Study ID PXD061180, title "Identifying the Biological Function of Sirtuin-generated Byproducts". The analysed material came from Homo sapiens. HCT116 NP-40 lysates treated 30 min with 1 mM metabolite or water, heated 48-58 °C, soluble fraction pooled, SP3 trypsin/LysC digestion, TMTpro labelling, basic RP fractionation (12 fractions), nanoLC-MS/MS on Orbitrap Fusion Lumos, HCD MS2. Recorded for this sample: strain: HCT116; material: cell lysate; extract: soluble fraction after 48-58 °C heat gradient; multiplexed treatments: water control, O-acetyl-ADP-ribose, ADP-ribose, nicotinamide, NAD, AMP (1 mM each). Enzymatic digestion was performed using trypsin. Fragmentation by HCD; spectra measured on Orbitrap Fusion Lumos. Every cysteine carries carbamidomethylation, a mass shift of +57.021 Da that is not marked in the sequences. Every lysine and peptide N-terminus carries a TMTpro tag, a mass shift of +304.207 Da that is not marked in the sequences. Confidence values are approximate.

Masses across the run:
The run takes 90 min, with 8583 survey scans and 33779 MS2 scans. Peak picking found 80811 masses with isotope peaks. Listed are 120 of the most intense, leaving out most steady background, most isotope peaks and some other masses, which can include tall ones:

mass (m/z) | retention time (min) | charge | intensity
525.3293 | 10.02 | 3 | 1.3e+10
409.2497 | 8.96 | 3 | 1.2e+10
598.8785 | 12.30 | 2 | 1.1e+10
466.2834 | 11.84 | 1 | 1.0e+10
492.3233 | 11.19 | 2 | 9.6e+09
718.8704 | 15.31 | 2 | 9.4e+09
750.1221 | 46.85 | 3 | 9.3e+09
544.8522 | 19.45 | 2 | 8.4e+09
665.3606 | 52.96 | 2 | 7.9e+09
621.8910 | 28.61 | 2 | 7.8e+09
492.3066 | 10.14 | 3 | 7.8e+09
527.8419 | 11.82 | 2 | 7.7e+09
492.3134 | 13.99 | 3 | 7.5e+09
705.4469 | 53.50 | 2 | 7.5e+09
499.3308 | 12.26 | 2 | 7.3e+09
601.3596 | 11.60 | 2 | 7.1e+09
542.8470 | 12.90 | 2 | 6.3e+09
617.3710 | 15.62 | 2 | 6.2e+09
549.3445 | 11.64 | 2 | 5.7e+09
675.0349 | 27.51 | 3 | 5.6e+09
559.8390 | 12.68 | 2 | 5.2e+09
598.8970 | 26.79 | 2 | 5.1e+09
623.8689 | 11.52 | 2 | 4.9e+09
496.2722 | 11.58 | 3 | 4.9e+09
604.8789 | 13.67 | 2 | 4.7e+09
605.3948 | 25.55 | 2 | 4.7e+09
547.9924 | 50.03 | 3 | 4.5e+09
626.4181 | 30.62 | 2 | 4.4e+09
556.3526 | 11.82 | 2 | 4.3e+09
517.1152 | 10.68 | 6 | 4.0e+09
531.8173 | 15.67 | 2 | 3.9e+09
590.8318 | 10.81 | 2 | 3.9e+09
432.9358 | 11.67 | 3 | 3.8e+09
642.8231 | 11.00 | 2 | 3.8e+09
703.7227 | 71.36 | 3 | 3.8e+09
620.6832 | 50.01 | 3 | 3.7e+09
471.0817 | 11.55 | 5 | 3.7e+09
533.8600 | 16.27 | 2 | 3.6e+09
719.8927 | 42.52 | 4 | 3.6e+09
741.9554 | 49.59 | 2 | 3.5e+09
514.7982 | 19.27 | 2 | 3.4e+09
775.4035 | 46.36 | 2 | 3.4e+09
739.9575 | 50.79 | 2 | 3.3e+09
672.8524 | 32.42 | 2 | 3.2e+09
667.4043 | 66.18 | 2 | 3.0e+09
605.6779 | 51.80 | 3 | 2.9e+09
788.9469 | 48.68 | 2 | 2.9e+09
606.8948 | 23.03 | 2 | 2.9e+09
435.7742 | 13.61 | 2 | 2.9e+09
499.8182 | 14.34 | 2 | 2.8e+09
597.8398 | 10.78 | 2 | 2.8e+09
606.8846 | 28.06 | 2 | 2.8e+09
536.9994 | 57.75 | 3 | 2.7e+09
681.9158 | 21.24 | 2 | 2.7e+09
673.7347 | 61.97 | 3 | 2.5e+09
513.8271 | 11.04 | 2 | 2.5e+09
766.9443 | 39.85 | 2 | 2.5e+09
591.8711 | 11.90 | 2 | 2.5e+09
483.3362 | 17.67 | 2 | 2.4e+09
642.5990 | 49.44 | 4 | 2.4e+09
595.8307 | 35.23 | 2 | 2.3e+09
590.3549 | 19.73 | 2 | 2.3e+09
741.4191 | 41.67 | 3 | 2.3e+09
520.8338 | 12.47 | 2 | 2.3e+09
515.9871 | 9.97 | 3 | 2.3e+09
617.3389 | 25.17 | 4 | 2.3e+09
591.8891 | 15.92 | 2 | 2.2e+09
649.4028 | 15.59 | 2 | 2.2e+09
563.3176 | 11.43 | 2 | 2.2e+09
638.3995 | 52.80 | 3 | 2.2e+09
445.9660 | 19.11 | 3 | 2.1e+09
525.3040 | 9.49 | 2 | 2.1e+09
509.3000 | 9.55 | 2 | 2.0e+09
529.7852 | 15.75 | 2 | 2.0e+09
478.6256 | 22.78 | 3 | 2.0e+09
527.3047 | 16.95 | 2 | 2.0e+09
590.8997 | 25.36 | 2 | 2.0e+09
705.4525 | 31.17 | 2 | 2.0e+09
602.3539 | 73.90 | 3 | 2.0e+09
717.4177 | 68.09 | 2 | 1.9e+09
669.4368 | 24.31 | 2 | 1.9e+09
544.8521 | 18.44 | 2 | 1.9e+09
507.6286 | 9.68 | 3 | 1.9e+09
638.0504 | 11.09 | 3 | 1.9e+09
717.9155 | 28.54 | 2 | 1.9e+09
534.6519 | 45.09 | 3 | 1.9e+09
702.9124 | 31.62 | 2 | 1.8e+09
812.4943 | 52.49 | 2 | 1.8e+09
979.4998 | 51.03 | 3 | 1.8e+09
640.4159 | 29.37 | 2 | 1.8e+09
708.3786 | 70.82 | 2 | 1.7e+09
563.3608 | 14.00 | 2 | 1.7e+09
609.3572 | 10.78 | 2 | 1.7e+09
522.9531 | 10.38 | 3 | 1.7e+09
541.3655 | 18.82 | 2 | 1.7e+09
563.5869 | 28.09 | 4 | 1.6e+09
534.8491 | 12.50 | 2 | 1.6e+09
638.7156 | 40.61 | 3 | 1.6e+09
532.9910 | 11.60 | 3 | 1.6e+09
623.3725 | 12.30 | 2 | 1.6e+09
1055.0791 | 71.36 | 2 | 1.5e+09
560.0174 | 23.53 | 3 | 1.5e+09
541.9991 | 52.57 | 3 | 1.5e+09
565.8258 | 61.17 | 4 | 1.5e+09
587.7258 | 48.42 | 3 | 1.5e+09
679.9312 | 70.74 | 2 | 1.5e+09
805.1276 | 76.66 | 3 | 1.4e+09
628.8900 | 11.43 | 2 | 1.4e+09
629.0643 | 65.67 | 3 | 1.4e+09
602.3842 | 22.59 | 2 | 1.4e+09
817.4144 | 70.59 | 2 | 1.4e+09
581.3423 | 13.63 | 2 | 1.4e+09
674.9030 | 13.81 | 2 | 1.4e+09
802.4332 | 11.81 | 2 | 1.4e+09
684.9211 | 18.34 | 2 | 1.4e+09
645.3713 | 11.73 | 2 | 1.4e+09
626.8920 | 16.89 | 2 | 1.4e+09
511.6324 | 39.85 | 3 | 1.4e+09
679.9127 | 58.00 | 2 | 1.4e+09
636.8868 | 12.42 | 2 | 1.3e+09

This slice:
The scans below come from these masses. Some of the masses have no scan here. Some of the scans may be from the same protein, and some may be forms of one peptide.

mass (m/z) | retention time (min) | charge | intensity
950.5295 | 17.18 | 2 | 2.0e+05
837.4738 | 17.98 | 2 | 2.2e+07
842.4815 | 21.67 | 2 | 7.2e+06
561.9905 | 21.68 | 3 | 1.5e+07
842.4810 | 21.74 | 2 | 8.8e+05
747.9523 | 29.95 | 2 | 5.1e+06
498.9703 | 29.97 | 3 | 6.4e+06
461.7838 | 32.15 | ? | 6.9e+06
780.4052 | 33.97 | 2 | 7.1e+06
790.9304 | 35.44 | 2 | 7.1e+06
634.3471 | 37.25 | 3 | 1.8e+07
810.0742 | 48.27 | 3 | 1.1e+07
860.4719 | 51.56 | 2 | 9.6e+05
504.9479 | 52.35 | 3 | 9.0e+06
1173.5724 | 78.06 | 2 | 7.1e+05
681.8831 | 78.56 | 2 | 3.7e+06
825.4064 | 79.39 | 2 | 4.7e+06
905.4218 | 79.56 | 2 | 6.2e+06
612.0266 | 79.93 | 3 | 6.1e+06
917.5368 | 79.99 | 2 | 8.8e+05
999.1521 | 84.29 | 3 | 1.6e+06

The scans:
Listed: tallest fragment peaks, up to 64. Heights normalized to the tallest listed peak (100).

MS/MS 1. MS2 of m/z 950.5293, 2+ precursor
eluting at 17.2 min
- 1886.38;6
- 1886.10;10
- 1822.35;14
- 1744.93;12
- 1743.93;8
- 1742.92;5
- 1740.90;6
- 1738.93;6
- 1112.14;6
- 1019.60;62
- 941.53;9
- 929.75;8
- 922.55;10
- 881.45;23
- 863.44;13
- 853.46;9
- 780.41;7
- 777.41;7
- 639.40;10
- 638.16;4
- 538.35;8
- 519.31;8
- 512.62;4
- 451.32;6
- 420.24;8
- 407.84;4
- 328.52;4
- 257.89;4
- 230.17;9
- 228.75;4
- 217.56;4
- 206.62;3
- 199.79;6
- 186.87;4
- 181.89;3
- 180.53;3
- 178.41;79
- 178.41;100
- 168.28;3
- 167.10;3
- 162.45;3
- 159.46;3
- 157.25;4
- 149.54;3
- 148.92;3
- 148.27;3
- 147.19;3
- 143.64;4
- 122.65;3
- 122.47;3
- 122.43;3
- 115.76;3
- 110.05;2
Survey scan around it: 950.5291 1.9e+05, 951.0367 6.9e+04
Sequence: DVSSSTPPSVTSK (confident, 99%)
Source protein: Zinc transporter ZIP6 (SLC39A6, Q13433)
Matched peaks:
420.24  b1
451.32  y1
519.31  b2
538.35  y2
639.40  y3
780.41  b5
853.46  a6
863.44  b6-H2O
881.45  b6
922.55  y6
941.53  prec-H2O^2
1019.60  y7

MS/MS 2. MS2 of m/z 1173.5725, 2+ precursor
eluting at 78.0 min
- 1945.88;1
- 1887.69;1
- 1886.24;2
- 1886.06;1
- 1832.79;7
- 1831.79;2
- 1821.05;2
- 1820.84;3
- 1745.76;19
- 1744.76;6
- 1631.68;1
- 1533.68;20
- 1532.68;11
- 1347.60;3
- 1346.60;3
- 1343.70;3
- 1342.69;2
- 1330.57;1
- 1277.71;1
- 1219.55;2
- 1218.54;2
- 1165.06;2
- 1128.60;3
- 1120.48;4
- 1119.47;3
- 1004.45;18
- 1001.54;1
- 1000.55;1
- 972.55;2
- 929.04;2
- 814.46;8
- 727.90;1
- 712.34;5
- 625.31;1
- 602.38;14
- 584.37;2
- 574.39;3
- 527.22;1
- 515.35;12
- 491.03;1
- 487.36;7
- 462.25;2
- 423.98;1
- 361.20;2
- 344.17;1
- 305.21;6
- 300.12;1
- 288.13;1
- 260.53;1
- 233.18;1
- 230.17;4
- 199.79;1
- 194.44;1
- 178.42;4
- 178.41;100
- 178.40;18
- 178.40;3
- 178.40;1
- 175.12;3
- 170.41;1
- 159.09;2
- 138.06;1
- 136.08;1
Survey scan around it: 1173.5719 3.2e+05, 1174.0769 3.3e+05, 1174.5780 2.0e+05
Sequence: PLSPDWQVDYESYTWR (confident, 99%)
Source protein: Elongation factor 1-gamma (EEF1G, P26641)
Matched peaks:
136.08  immonium Y
159.09  immonium W
175.12  y1
300.12  internal-SPD
305.21  whole tag
344.17  y2-NH3
361.20  y2
462.25  y3
487.36  a2
515.35  b2
527.22  internal-PDWQ
574.39  a3
584.37  b3-H2O
602.38  b3
625.31  y4
712.34  y5
814.46  b5
972.55  a6
1000.55  b6
1001.54  b6 13C
1004.45  y7
1119.47  y8
1120.48  y8 13C
1128.60  b7
1165.06  prec-NH3^2
1218.54  y9
1219.55  y9 13C
1342.69  b9
1343.70  b9 13C
1346.60  y10
1347.60  y10 13C
1532.68  y11
1744.76  y13
1831.79  y14

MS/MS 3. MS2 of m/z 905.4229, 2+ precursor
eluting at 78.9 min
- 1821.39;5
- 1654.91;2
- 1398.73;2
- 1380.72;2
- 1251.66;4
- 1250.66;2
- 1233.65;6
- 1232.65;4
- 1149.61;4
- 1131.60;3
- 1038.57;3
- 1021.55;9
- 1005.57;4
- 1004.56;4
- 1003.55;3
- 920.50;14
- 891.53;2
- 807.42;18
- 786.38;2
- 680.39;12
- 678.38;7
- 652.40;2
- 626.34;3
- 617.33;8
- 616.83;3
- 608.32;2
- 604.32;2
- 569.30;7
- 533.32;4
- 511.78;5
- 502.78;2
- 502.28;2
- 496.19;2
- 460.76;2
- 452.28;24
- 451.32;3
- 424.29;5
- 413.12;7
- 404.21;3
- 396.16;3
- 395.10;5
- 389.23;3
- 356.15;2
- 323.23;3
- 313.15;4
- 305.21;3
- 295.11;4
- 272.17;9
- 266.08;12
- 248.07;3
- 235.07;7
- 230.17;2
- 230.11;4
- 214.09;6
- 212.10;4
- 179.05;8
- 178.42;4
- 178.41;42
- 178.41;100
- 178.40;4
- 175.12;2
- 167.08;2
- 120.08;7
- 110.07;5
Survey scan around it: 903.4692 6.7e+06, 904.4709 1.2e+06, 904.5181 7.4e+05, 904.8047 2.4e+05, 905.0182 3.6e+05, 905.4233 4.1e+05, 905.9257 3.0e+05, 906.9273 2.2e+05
Sequence: FPEELTQTFM(ox)SC (confident, 99%)
Source protein: Elongation factor 1-gamma (EEF1G, P26641)
Matched peaks:
120.08  immonium F
179.05  y1
248.07  y2-H2O
266.08  y2
305.21  whole tag
356.15  internal-PEE
395.10  y3-H2O
396.16  internal-TFM(ox)
413.12  y3
424.29  a1
452.28  b1
496.19  y4-CH4SO
678.38  b3
807.42  b4
920.50  b5
1003.55  b6-H2O
1021.55  b6
1131.60  b7-H2O
1149.61  b7
1232.65  b8-H2O
1250.66  b8

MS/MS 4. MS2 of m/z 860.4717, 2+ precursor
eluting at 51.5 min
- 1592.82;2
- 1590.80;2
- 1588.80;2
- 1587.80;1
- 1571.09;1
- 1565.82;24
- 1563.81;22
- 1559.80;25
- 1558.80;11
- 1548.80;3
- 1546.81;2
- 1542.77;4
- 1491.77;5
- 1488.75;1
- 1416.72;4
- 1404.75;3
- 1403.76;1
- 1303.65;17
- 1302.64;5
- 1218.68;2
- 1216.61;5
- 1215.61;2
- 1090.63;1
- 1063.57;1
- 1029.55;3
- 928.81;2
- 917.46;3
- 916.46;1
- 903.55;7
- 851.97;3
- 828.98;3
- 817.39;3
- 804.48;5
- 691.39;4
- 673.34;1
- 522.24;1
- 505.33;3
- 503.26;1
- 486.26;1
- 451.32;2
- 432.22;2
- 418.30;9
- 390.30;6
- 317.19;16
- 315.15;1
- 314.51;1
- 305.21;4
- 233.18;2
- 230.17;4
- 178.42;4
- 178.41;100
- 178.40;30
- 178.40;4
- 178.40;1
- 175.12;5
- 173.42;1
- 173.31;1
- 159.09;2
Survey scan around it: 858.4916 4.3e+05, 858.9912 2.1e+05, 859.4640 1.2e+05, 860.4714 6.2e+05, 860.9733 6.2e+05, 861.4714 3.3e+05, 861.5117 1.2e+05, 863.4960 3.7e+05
Sequence: ISGELVWQADAAR (confident, 99%)
Source protein: N-acetylglucosamine-6-phosphate deacetylase (AMDHD2, Q9Y303)
Matched peaks:
159.09  immonium W
175.12  y1
305.21  whole tag
317.19  y3
390.30  a1
418.30  b1
432.22  y4
503.26  y5
505.33  b2
691.39  b4
804.48  b5
817.39  y7
903.55  b6
916.46  y8
1029.55  y9
1215.61  y11
1302.64  y12
1403.76  b10

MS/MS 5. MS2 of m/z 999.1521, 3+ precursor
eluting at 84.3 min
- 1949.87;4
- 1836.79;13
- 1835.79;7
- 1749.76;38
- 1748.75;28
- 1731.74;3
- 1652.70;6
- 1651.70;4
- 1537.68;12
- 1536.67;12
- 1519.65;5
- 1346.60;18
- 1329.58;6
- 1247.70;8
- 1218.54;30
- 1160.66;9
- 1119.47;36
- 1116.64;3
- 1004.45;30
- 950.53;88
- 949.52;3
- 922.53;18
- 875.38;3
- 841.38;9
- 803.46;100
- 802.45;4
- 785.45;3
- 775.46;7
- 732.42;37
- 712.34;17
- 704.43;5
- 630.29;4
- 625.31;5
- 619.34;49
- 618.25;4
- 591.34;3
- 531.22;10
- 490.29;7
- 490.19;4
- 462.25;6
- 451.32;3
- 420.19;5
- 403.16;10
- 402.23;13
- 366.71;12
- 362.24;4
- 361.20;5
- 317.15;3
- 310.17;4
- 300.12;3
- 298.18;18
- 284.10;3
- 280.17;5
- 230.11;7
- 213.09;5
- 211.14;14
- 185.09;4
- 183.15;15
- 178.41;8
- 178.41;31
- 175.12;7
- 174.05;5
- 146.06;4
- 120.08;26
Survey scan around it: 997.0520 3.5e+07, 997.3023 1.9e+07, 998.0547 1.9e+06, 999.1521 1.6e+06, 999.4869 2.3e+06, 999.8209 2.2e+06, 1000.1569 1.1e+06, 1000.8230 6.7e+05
Relative to scan 2, this peptide measures about 649.30 Da heavier. Shared peaks include that scan's y2, y3, y4, y5, y7, y8, y9 and y10.
Sequence: GQELAFPLSPDW(kyn)QVDYESYTWR (probable, 90%)
Source protein: Elongation factor 1-gamma (EEF1G, P26641)
Matched peaks:
120.08  immonium F
175.12  y1
183.15  internal-PL-CO
185.09  internal-SP
211.14  internal-PL
213.09  internal-PD
280.17  internal-PLS-H2O
298.18  internal-PLS
300.12  internal-SPD
361.20  y2
362.24  b1
403.16  internal-PDW(kyn)
462.25  y3
490.19  internal-SPDW(kyn)
490.29  b2
531.22  internal-PDW(kyn)Q
591.34  a3
619.34  b3
625.31  y4
630.29  internal-PDW(kyn)QV
704.43  a4
712.34  y5
732.42  b4
775.46  a5
785.45  b5-H2O
803.46  b5
841.38  y6
922.53  a6
950.53  b6
1004.45  y7
1119.47  y8
1160.66  b8
1218.54  y9
1247.70  b9
1329.58  y10-NH3
1346.60  y10
1519.65  y11-NH3
1536.67  y11
1537.68  y11 13C
1651.70  y12
1652.70  y12 13C
1731.74  y13-NH3
1748.75  y13
1749.76  y13 13C
1835.79  y14
1836.79  y14 13C

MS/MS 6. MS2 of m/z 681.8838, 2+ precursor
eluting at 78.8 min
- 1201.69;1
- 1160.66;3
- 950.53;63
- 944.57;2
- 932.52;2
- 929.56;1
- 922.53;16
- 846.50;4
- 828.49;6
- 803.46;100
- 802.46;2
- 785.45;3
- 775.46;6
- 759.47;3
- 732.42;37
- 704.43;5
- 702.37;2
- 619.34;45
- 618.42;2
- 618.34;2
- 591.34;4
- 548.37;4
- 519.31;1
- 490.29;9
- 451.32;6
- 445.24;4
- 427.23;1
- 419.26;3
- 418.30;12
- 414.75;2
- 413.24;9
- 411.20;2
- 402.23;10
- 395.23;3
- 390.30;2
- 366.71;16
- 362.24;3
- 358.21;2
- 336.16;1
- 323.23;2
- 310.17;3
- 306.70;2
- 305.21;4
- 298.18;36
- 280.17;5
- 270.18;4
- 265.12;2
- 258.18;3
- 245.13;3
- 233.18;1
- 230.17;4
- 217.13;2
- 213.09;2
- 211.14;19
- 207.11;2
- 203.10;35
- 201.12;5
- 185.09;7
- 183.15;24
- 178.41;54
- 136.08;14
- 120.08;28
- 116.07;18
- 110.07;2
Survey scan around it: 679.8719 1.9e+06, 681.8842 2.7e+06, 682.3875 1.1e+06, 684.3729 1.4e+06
Relative to scan 5, this peptide measures about 1632.68 Da lighter. Shared peaks include scan 5's b1, b2, b3, b4, b5, b6 and b8. Moved by the same mass: scan 5's y13 to 116.07 (y1 here), y14 to 203.10 (y2 here).
Sequence: GQELAFPLSP (confident, 99%)
Source protein: Elongation factor 1-gamma (EEF1G, P26641)
Matched peaks:
116.07  y1
120.08  immonium F
183.15  internal-PL-CO
185.09  y2-H2O
201.12  internal-LS
203.10  y2
211.14  internal-PL
217.13  internal-FP-CO
245.13  internal-FP
298.18  y3-H2O
305.21  whole tag
358.21  internal-FPL
362.24  b1
395.23  y4-H2O
413.24  y4
445.24  internal-FPLS
490.29  b2
591.34  a3
619.34  b3
704.43  a4
732.42  b4
775.46  a5
785.45  b5-H2O
803.46  b5
922.53  a6
932.52  b6-H2O
950.53  b6
1160.66  b8

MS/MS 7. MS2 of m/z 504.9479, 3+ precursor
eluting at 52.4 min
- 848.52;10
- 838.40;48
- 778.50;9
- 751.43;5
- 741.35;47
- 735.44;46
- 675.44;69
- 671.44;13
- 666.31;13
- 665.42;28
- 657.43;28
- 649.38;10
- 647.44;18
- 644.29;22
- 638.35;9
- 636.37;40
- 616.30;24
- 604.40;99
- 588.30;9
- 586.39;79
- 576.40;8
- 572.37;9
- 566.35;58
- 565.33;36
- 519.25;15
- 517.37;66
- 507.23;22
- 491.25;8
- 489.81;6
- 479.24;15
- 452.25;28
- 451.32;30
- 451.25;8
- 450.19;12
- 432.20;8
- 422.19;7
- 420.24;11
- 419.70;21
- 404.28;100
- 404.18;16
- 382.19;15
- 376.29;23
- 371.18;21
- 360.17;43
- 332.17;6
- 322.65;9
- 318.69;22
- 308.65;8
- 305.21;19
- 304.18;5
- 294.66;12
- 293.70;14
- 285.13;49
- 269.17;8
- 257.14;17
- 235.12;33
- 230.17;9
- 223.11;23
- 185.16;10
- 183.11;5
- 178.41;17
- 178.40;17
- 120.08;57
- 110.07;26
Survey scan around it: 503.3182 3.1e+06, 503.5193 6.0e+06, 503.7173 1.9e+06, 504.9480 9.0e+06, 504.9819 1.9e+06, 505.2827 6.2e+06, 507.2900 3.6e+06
Sequence: VLSAPPHFHFG (confident, 99%)
Source protein: Elongation factor 1-gamma (EEF1G, P26641)
Matched peaks:
110.07  immonium H
120.08  immonium F
223.11  y2
235.12  internal-PH
257.14  internal-HF-CO
285.13  internal-HF
305.21  whole tag
322.65  y5^2
332.17  internal-PPH
360.17  y3
371.18  y6^2
376.29  a1
382.19  internal-PHF
404.28  b1
419.70  y7^2
422.19  internal-HFH
432.20  internal-FHF
479.24  internal-PPHF
507.23  y4
517.37  b2
519.25  internal-PHFH
576.40  a3
586.39  b3-H2O
604.40  b3
616.30  internal-PPHFH
644.29  y5
647.44  a4
657.43  b4-H2O
666.31  internal-PHFHF
675.44  b4
741.35  y6
838.40  y7

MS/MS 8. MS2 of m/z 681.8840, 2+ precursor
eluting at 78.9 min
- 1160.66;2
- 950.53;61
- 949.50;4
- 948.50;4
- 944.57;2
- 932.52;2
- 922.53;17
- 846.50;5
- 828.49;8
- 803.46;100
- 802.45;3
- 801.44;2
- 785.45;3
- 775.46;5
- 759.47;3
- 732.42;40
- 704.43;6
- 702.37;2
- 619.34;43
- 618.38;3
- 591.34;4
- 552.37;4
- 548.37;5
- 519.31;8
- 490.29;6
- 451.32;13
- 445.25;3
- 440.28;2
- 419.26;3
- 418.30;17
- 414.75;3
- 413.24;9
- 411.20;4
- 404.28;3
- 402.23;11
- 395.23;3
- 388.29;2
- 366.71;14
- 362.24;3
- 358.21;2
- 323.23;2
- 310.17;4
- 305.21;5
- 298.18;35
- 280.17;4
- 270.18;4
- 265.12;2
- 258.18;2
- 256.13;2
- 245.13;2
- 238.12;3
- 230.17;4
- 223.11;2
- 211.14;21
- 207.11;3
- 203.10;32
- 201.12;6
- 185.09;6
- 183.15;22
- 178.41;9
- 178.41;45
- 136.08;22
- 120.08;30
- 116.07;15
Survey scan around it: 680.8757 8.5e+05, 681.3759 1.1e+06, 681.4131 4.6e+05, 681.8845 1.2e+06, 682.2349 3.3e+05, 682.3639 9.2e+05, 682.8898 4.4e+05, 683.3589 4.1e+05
The same precursor as scan 6 and at about the same time. Recurring here: scan 6's b3, b4, b5, b6, b8, y1, y2 and y4.
Sequence: GQELAFPLSP (confident, 99%)
Source protein: Elongation factor 1-gamma (EEF1G, P26641)
Matched peaks:
116.07  y1
120.08  immonium F
183.15  internal-PL-CO
185.09  y2-H2O
201.12  internal-LS
203.10  y2
211.14  internal-PL
245.13  internal-FP
298.18  y3-H2O
305.21  whole tag
358.21  internal-FPL
362.24  b1
395.23  y4-H2O
413.24  y4
445.25  internal-FPLS
490.29  b2
591.34  a3
619.34  b3
704.43  a4
732.42  b4
775.46  a5
785.45  b5-H2O
803.46  b5
922.53  a6
932.52  b6-H2O
950.53  b6
1160.66  b8

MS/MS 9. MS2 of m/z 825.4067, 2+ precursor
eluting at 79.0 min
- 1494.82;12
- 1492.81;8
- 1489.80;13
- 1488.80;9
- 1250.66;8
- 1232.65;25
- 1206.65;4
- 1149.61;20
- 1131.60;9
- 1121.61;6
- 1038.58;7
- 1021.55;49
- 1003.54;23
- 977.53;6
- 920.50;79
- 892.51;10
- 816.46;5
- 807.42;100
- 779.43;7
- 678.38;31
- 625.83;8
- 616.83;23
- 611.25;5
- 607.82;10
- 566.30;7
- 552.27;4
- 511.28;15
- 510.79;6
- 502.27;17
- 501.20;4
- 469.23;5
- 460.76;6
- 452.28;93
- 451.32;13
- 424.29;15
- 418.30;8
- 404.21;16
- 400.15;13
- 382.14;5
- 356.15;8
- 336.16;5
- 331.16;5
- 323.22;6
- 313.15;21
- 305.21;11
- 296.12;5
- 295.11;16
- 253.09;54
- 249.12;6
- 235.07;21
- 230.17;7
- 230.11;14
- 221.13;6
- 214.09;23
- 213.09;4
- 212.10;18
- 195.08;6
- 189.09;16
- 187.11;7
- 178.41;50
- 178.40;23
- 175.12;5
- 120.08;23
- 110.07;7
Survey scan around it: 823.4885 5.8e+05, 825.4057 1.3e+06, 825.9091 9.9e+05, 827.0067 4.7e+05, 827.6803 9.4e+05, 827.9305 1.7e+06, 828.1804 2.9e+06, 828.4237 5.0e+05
Compared with scan 3, the neutral mass is about 160.03 Da lighter. Shared peaks include that scan's b1, b3, b4, b5, b6, b7 and b8. Shifted by that mass: scan 3's y3 to 253.09 (y2 here).
Sequence: FPEELTQTFM(ox)S (confident, 99%)
Source protein: Elongation factor 1-gamma (EEF1G, P26641)
Matched peaks:
120.08  immonium F
189.09  y2-CH4SO
212.10  internal-TQ-H2O
221.13  internal-TF-CO
230.11  internal-TQ
235.07  y2-H2O
249.12  internal-TF
253.09  y2
295.11  internal-FM(ox)
305.21  whole tag
313.15  internal-TQT-H2O
331.16  internal-TQT
336.16  y3-CH4SO
356.15  internal-PEE
382.14  y3-H2O
400.15  y3
424.29  a1
452.28  b1
469.23  internal-PEEL
501.20  y4
611.25  y5-H2O
678.38  b3
779.43  a4
807.42  b4
892.51  a5
920.50  b5
1003.54  b6-H2O
1021.55  b6
1121.61  a7
1131.60  b7-H2O
1149.61  b7
1232.65  b8-H2O
1250.66  b8

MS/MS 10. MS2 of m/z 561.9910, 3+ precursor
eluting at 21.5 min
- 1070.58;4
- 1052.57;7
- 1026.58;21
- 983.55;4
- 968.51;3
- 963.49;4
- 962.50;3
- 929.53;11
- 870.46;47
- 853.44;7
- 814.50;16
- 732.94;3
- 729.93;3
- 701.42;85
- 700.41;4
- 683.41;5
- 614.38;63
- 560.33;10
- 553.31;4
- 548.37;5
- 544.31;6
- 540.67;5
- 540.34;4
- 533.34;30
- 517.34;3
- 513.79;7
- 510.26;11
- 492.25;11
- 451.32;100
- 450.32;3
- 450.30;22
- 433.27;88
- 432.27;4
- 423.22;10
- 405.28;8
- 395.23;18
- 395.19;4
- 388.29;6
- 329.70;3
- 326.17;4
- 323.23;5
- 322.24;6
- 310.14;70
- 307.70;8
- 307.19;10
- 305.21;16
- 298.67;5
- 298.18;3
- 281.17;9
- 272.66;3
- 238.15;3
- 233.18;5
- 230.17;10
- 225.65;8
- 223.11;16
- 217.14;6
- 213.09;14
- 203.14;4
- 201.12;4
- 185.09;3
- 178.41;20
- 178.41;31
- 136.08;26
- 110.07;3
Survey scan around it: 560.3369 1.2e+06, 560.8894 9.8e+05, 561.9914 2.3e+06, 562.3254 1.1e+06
Sequence: QQPPDISYK (confident, 99%)
Source protein: TBC1 domain family member 4 (TBC1D4, O60343)
Matched peaks:
136.08  immonium Y
185.09  internal-PD-CO
201.12  internal-IS
213.09  internal-PD
305.21  whole tag
307.70  y2^2
310.14  internal-PPD
326.17  internal-PDI
405.28  a1
423.22  internal-PPDI
433.27  b1
451.32  y1
510.26  internal-PPDIS
513.79  y6^2
533.34  a2
544.31  b2-NH3
553.31  y7-H2O^2
614.38  y2
683.41  y3-H2O
701.42  y3
814.50  y4
853.44  b5-NH3
870.46  b5
929.53  y5
983.55  b6
1026.58  y6
1052.57  b7-H2O
1070.58  b7

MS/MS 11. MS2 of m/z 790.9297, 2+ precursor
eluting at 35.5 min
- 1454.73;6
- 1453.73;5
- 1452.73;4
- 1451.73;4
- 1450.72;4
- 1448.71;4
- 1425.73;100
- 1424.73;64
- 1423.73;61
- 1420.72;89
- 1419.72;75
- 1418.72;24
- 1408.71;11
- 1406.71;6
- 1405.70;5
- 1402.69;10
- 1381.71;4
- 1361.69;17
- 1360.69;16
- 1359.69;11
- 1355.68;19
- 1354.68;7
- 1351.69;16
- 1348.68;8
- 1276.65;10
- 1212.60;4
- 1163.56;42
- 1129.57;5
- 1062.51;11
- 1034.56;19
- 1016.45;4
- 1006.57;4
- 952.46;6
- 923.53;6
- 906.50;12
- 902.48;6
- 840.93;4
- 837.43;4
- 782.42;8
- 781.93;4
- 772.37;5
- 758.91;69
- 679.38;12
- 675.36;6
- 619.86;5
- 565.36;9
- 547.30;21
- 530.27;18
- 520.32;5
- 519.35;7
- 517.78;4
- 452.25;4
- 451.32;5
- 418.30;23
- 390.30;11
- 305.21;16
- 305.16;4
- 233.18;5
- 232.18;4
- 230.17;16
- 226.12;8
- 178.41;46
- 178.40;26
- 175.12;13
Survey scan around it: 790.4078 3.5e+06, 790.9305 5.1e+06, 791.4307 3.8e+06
Sequence: LTCINQPQFR (confident, 99%)
Source protein: Elongation factor 1-gamma (EEF1G, P26641)
Matched peaks:
175.12  y1
305.16  y2-NH3
305.21  whole tag
390.30  a1
418.30  b1
519.35  b2
530.27  y4-NH3
547.30  y4
675.36  y5
679.38  b3
772.37  y6-NH3
781.93  prec-H2O^2
782.42  prec-NH3^2
902.48  y7
906.50  b5
1006.57  a6
1034.56  b6
1062.51  y8
1163.56  y9

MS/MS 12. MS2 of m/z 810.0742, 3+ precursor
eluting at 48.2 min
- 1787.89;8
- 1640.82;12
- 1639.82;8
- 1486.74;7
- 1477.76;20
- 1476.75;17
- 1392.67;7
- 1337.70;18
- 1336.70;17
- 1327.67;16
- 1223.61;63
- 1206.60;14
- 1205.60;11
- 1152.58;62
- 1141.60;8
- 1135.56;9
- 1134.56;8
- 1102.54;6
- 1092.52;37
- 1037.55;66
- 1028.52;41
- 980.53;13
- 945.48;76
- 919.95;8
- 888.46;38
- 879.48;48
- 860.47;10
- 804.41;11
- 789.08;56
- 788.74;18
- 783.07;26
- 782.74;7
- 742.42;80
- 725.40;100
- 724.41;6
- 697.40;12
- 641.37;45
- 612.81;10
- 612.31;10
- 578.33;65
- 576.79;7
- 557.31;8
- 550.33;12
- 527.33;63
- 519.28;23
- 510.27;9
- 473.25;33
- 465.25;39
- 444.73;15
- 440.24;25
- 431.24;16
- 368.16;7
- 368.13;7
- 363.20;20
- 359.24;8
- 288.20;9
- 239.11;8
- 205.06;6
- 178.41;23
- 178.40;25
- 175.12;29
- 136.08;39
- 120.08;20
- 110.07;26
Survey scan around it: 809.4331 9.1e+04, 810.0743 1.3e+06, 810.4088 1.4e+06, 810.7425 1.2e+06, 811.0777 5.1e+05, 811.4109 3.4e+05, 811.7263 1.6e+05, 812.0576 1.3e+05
Sequence: CIFYGM(ox)IADGTHTNPAALR (confident, 99%)
Source protein: N-acetylglucosamine-6-phosphate deacetylase (AMDHD2, Q9Y303)
Matched peaks:
110.07  immonium H
120.08  immonium F
136.08  immonium Y
175.12  y1
205.06  internal-GM(ox)
239.11  internal-TH
288.20  y2
359.24  y3
363.20  y7-NH3^2
368.13  internal-YGM(ox)
368.16  internal-FYG
431.24  y8-H2O^2
440.24  y8^2
465.25  b1
510.27  y10-H2O^2
519.28  y10^2
527.33  y5
550.33  a2
576.79  y11^2
578.33  b2
612.31  y12^2
612.81  y12^2 13C
641.37  y6
697.40  a3
724.41  y7-H2O
725.40  b3
742.42  y7
788.74  prec-CH4SO^3
804.41  prec-NH3^3
860.47  a4
879.48  y8
888.46  b4
945.48  b5
980.53  y9
1028.52  b6-CH4SO
1037.55  y10
1092.52  b6
1134.56  y11-H2O
1135.56  y11-NH3
1141.60  b7-CH4SO
1152.58  y11
1205.60  b7
1206.60  b7 13C
1223.61  y12
1327.67  b9-CH4SO
1336.70  y13
1337.70  y13 13C
1476.75  y15-CH4SO
1477.76  y15-CH4SO 13C
1639.82  y16-CH4SO
1640.82  y16-CH4SO 13C

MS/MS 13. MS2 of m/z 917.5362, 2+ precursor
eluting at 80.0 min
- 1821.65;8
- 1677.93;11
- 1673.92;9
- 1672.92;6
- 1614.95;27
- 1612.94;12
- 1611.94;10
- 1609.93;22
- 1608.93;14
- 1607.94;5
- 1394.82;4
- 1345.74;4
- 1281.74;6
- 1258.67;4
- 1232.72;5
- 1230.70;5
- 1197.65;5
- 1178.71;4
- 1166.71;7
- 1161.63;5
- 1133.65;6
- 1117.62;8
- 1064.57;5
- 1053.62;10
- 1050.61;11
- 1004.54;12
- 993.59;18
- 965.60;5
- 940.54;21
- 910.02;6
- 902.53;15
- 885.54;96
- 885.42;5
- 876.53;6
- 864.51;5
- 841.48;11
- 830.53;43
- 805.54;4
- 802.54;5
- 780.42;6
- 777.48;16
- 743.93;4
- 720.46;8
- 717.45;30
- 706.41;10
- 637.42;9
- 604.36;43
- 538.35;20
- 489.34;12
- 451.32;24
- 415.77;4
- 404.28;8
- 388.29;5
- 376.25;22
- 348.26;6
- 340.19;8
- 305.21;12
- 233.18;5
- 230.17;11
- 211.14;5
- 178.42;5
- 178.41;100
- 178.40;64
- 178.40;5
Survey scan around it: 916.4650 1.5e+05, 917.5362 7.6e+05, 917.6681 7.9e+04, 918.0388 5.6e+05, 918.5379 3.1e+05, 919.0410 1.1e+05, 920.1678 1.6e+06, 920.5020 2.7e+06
Sequence: ALDLLYGM(ox)VSK (confident, 99%)
Source protein: AP-3 complex subunit delta-1 (AP3D1, O14617)
Matched peaks:
305.21  whole tag
348.26  a1
376.25  b1
451.32  y1
489.34  b2
538.35  y2
604.36  b3
637.42  y3
717.45  b4
720.46  y4-CH4SO
777.48  y5-CH4SO
802.54  a5
830.53  b5
841.48  y5
885.54  prec-CH4SO^2
940.54  y6-CH4SO
965.60  a6
993.59  b6
1004.54  y6
1050.61  b7
1053.62  y7-CH4SO
1117.62  y7
1133.65  b8-CH4SO
1166.71  y8-CH4SO
1197.65  b8
1230.70  y8
1232.72  b9-CH4SO
1281.74  y9-CH4SO
1345.74  y9
1394.82  y10-CH4SO

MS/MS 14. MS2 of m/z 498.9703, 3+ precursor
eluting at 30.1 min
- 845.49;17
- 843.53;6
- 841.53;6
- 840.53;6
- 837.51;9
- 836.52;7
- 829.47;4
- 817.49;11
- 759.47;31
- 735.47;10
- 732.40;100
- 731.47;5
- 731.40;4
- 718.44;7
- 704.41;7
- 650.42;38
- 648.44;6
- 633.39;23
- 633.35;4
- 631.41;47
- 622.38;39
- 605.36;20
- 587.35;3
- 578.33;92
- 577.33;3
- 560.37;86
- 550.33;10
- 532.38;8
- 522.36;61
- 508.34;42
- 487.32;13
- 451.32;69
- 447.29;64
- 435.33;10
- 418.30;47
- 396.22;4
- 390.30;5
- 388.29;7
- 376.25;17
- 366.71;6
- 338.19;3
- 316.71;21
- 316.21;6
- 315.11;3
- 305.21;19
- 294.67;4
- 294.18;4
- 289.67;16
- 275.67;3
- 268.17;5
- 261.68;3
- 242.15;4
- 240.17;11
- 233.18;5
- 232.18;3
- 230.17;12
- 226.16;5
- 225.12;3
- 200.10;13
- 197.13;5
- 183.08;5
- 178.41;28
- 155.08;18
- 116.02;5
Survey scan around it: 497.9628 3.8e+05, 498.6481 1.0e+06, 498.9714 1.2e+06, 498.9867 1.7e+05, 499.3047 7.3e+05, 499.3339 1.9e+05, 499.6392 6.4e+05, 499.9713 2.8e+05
Sequence: LCPGIQAK (confident, 99%)
Source protein: Lysophosphatidylserine lipase ABHD12 (ABHD12, Q8N2K0)
Matched peaks:
155.08  internal-PG
200.10  internal-QA
226.16  y1^2
242.15  internal-IQ
261.68  y2^2
268.17  internal-PGI
305.21  whole tag
315.11  internal-CPG
390.30  a1
396.22  internal-PGIQ
418.30  b1
451.32  y1
522.36  y2
550.33  a2
578.33  b2
633.39  y3-NH3
650.42  y3
704.41  a4
732.40  b4
817.49  a5
845.49  b5

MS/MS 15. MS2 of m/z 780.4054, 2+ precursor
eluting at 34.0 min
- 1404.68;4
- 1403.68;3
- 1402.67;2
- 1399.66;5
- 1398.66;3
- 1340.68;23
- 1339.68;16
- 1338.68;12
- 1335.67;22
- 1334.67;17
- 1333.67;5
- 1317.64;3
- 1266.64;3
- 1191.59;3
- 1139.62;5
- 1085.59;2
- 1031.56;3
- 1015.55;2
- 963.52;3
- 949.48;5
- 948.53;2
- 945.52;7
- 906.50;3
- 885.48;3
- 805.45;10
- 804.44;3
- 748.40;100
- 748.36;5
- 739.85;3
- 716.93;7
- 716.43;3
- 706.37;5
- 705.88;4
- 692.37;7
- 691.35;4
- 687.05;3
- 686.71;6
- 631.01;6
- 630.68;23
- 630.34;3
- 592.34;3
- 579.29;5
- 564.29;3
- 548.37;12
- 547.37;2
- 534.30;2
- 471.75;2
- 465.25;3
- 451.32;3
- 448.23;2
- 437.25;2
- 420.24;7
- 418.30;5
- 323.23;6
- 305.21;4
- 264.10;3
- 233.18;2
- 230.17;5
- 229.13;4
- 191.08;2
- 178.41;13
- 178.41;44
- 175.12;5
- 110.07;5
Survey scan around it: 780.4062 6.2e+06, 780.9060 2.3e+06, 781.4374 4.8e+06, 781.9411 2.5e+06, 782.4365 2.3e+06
Sequence: CNLITGM(ox)FQR (likely, 80%)
Source protein: Elongation factor 1-gamma (EEF1G, P26641), if the peptide is right
Matched peaks:
175.12  y1
305.21  whole tag
437.25  a1
465.25  b1
579.29  b2
691.35  y6-CH4SO
692.37  b3
748.40  prec-CH4SO^2
804.44  y7-CH4SO
805.45  b4
906.50  b5
945.52  b6-H2O
963.52  b6
1031.56  y9-CH4SO

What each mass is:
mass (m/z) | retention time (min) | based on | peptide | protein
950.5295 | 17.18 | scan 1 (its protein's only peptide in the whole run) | DVSSSTPPSVTSK | SLC39A6 (rests on one peptide)
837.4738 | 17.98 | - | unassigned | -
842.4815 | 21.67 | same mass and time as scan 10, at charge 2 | QQPPDISYK | TBC1D4
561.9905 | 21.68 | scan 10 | QQPPDISYK | TBC1D4
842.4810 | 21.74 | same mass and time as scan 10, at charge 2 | QQPPDISYK | TBC1D4
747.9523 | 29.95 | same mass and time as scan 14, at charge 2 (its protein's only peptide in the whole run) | LCPGIQAK | ABHD12 (rests on one peptide)
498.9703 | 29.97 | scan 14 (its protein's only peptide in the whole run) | LCPGIQAK | ABHD12 (rests on one peptide)
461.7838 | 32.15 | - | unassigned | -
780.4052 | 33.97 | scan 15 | CNLITGM(ox)FQR (uncertain) | EEF1G, if the peptide is right
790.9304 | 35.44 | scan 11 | LTCINQPQFR | EEF1G
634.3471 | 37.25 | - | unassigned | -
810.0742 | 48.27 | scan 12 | CIFYGM(ox)IADGTHTNPAALR | AMDHD2
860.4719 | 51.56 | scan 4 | ISGELVWQADAAR | AMDHD2
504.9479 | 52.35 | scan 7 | VLSAPPHFHFG | EEF1G
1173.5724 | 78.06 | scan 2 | PLSPDWQVDYESYTWR | EEF1G
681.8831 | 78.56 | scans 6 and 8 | GQELAFPLSP | EEF1G
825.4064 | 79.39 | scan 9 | FPEELTQTFM(ox)S | EEF1G
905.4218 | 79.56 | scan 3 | FPEELTQTFM(ox)SC | EEF1G
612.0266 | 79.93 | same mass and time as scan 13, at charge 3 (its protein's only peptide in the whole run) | ALDLLYGM(ox)VSK | AP3D1 (rests on one peptide)
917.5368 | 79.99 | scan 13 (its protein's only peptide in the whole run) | ALDLLYGM(ox)VSK | AP3D1 (rests on one peptide)
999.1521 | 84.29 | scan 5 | GQELAFPLSPDW(kyn)QVDYESYTWR | EEF1G

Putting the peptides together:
- Scans 2, 3, 5, 6, 7, 8, 9 and 11: 7 peptides of Elongation factor 1-gamma (EEF1G, P26641). These scans cover residues 31-41, 192-201, 328-339 and 379-400 of its 437 residues. Scan 15 may belong here too.
- Scans 4 and 12: 2 peptides of N-acetylglucosamine-6-phosphate deacetylase (AMDHD2, Q9Y303). These scans cover residues 261-279 and 396-408 of its 409 residues.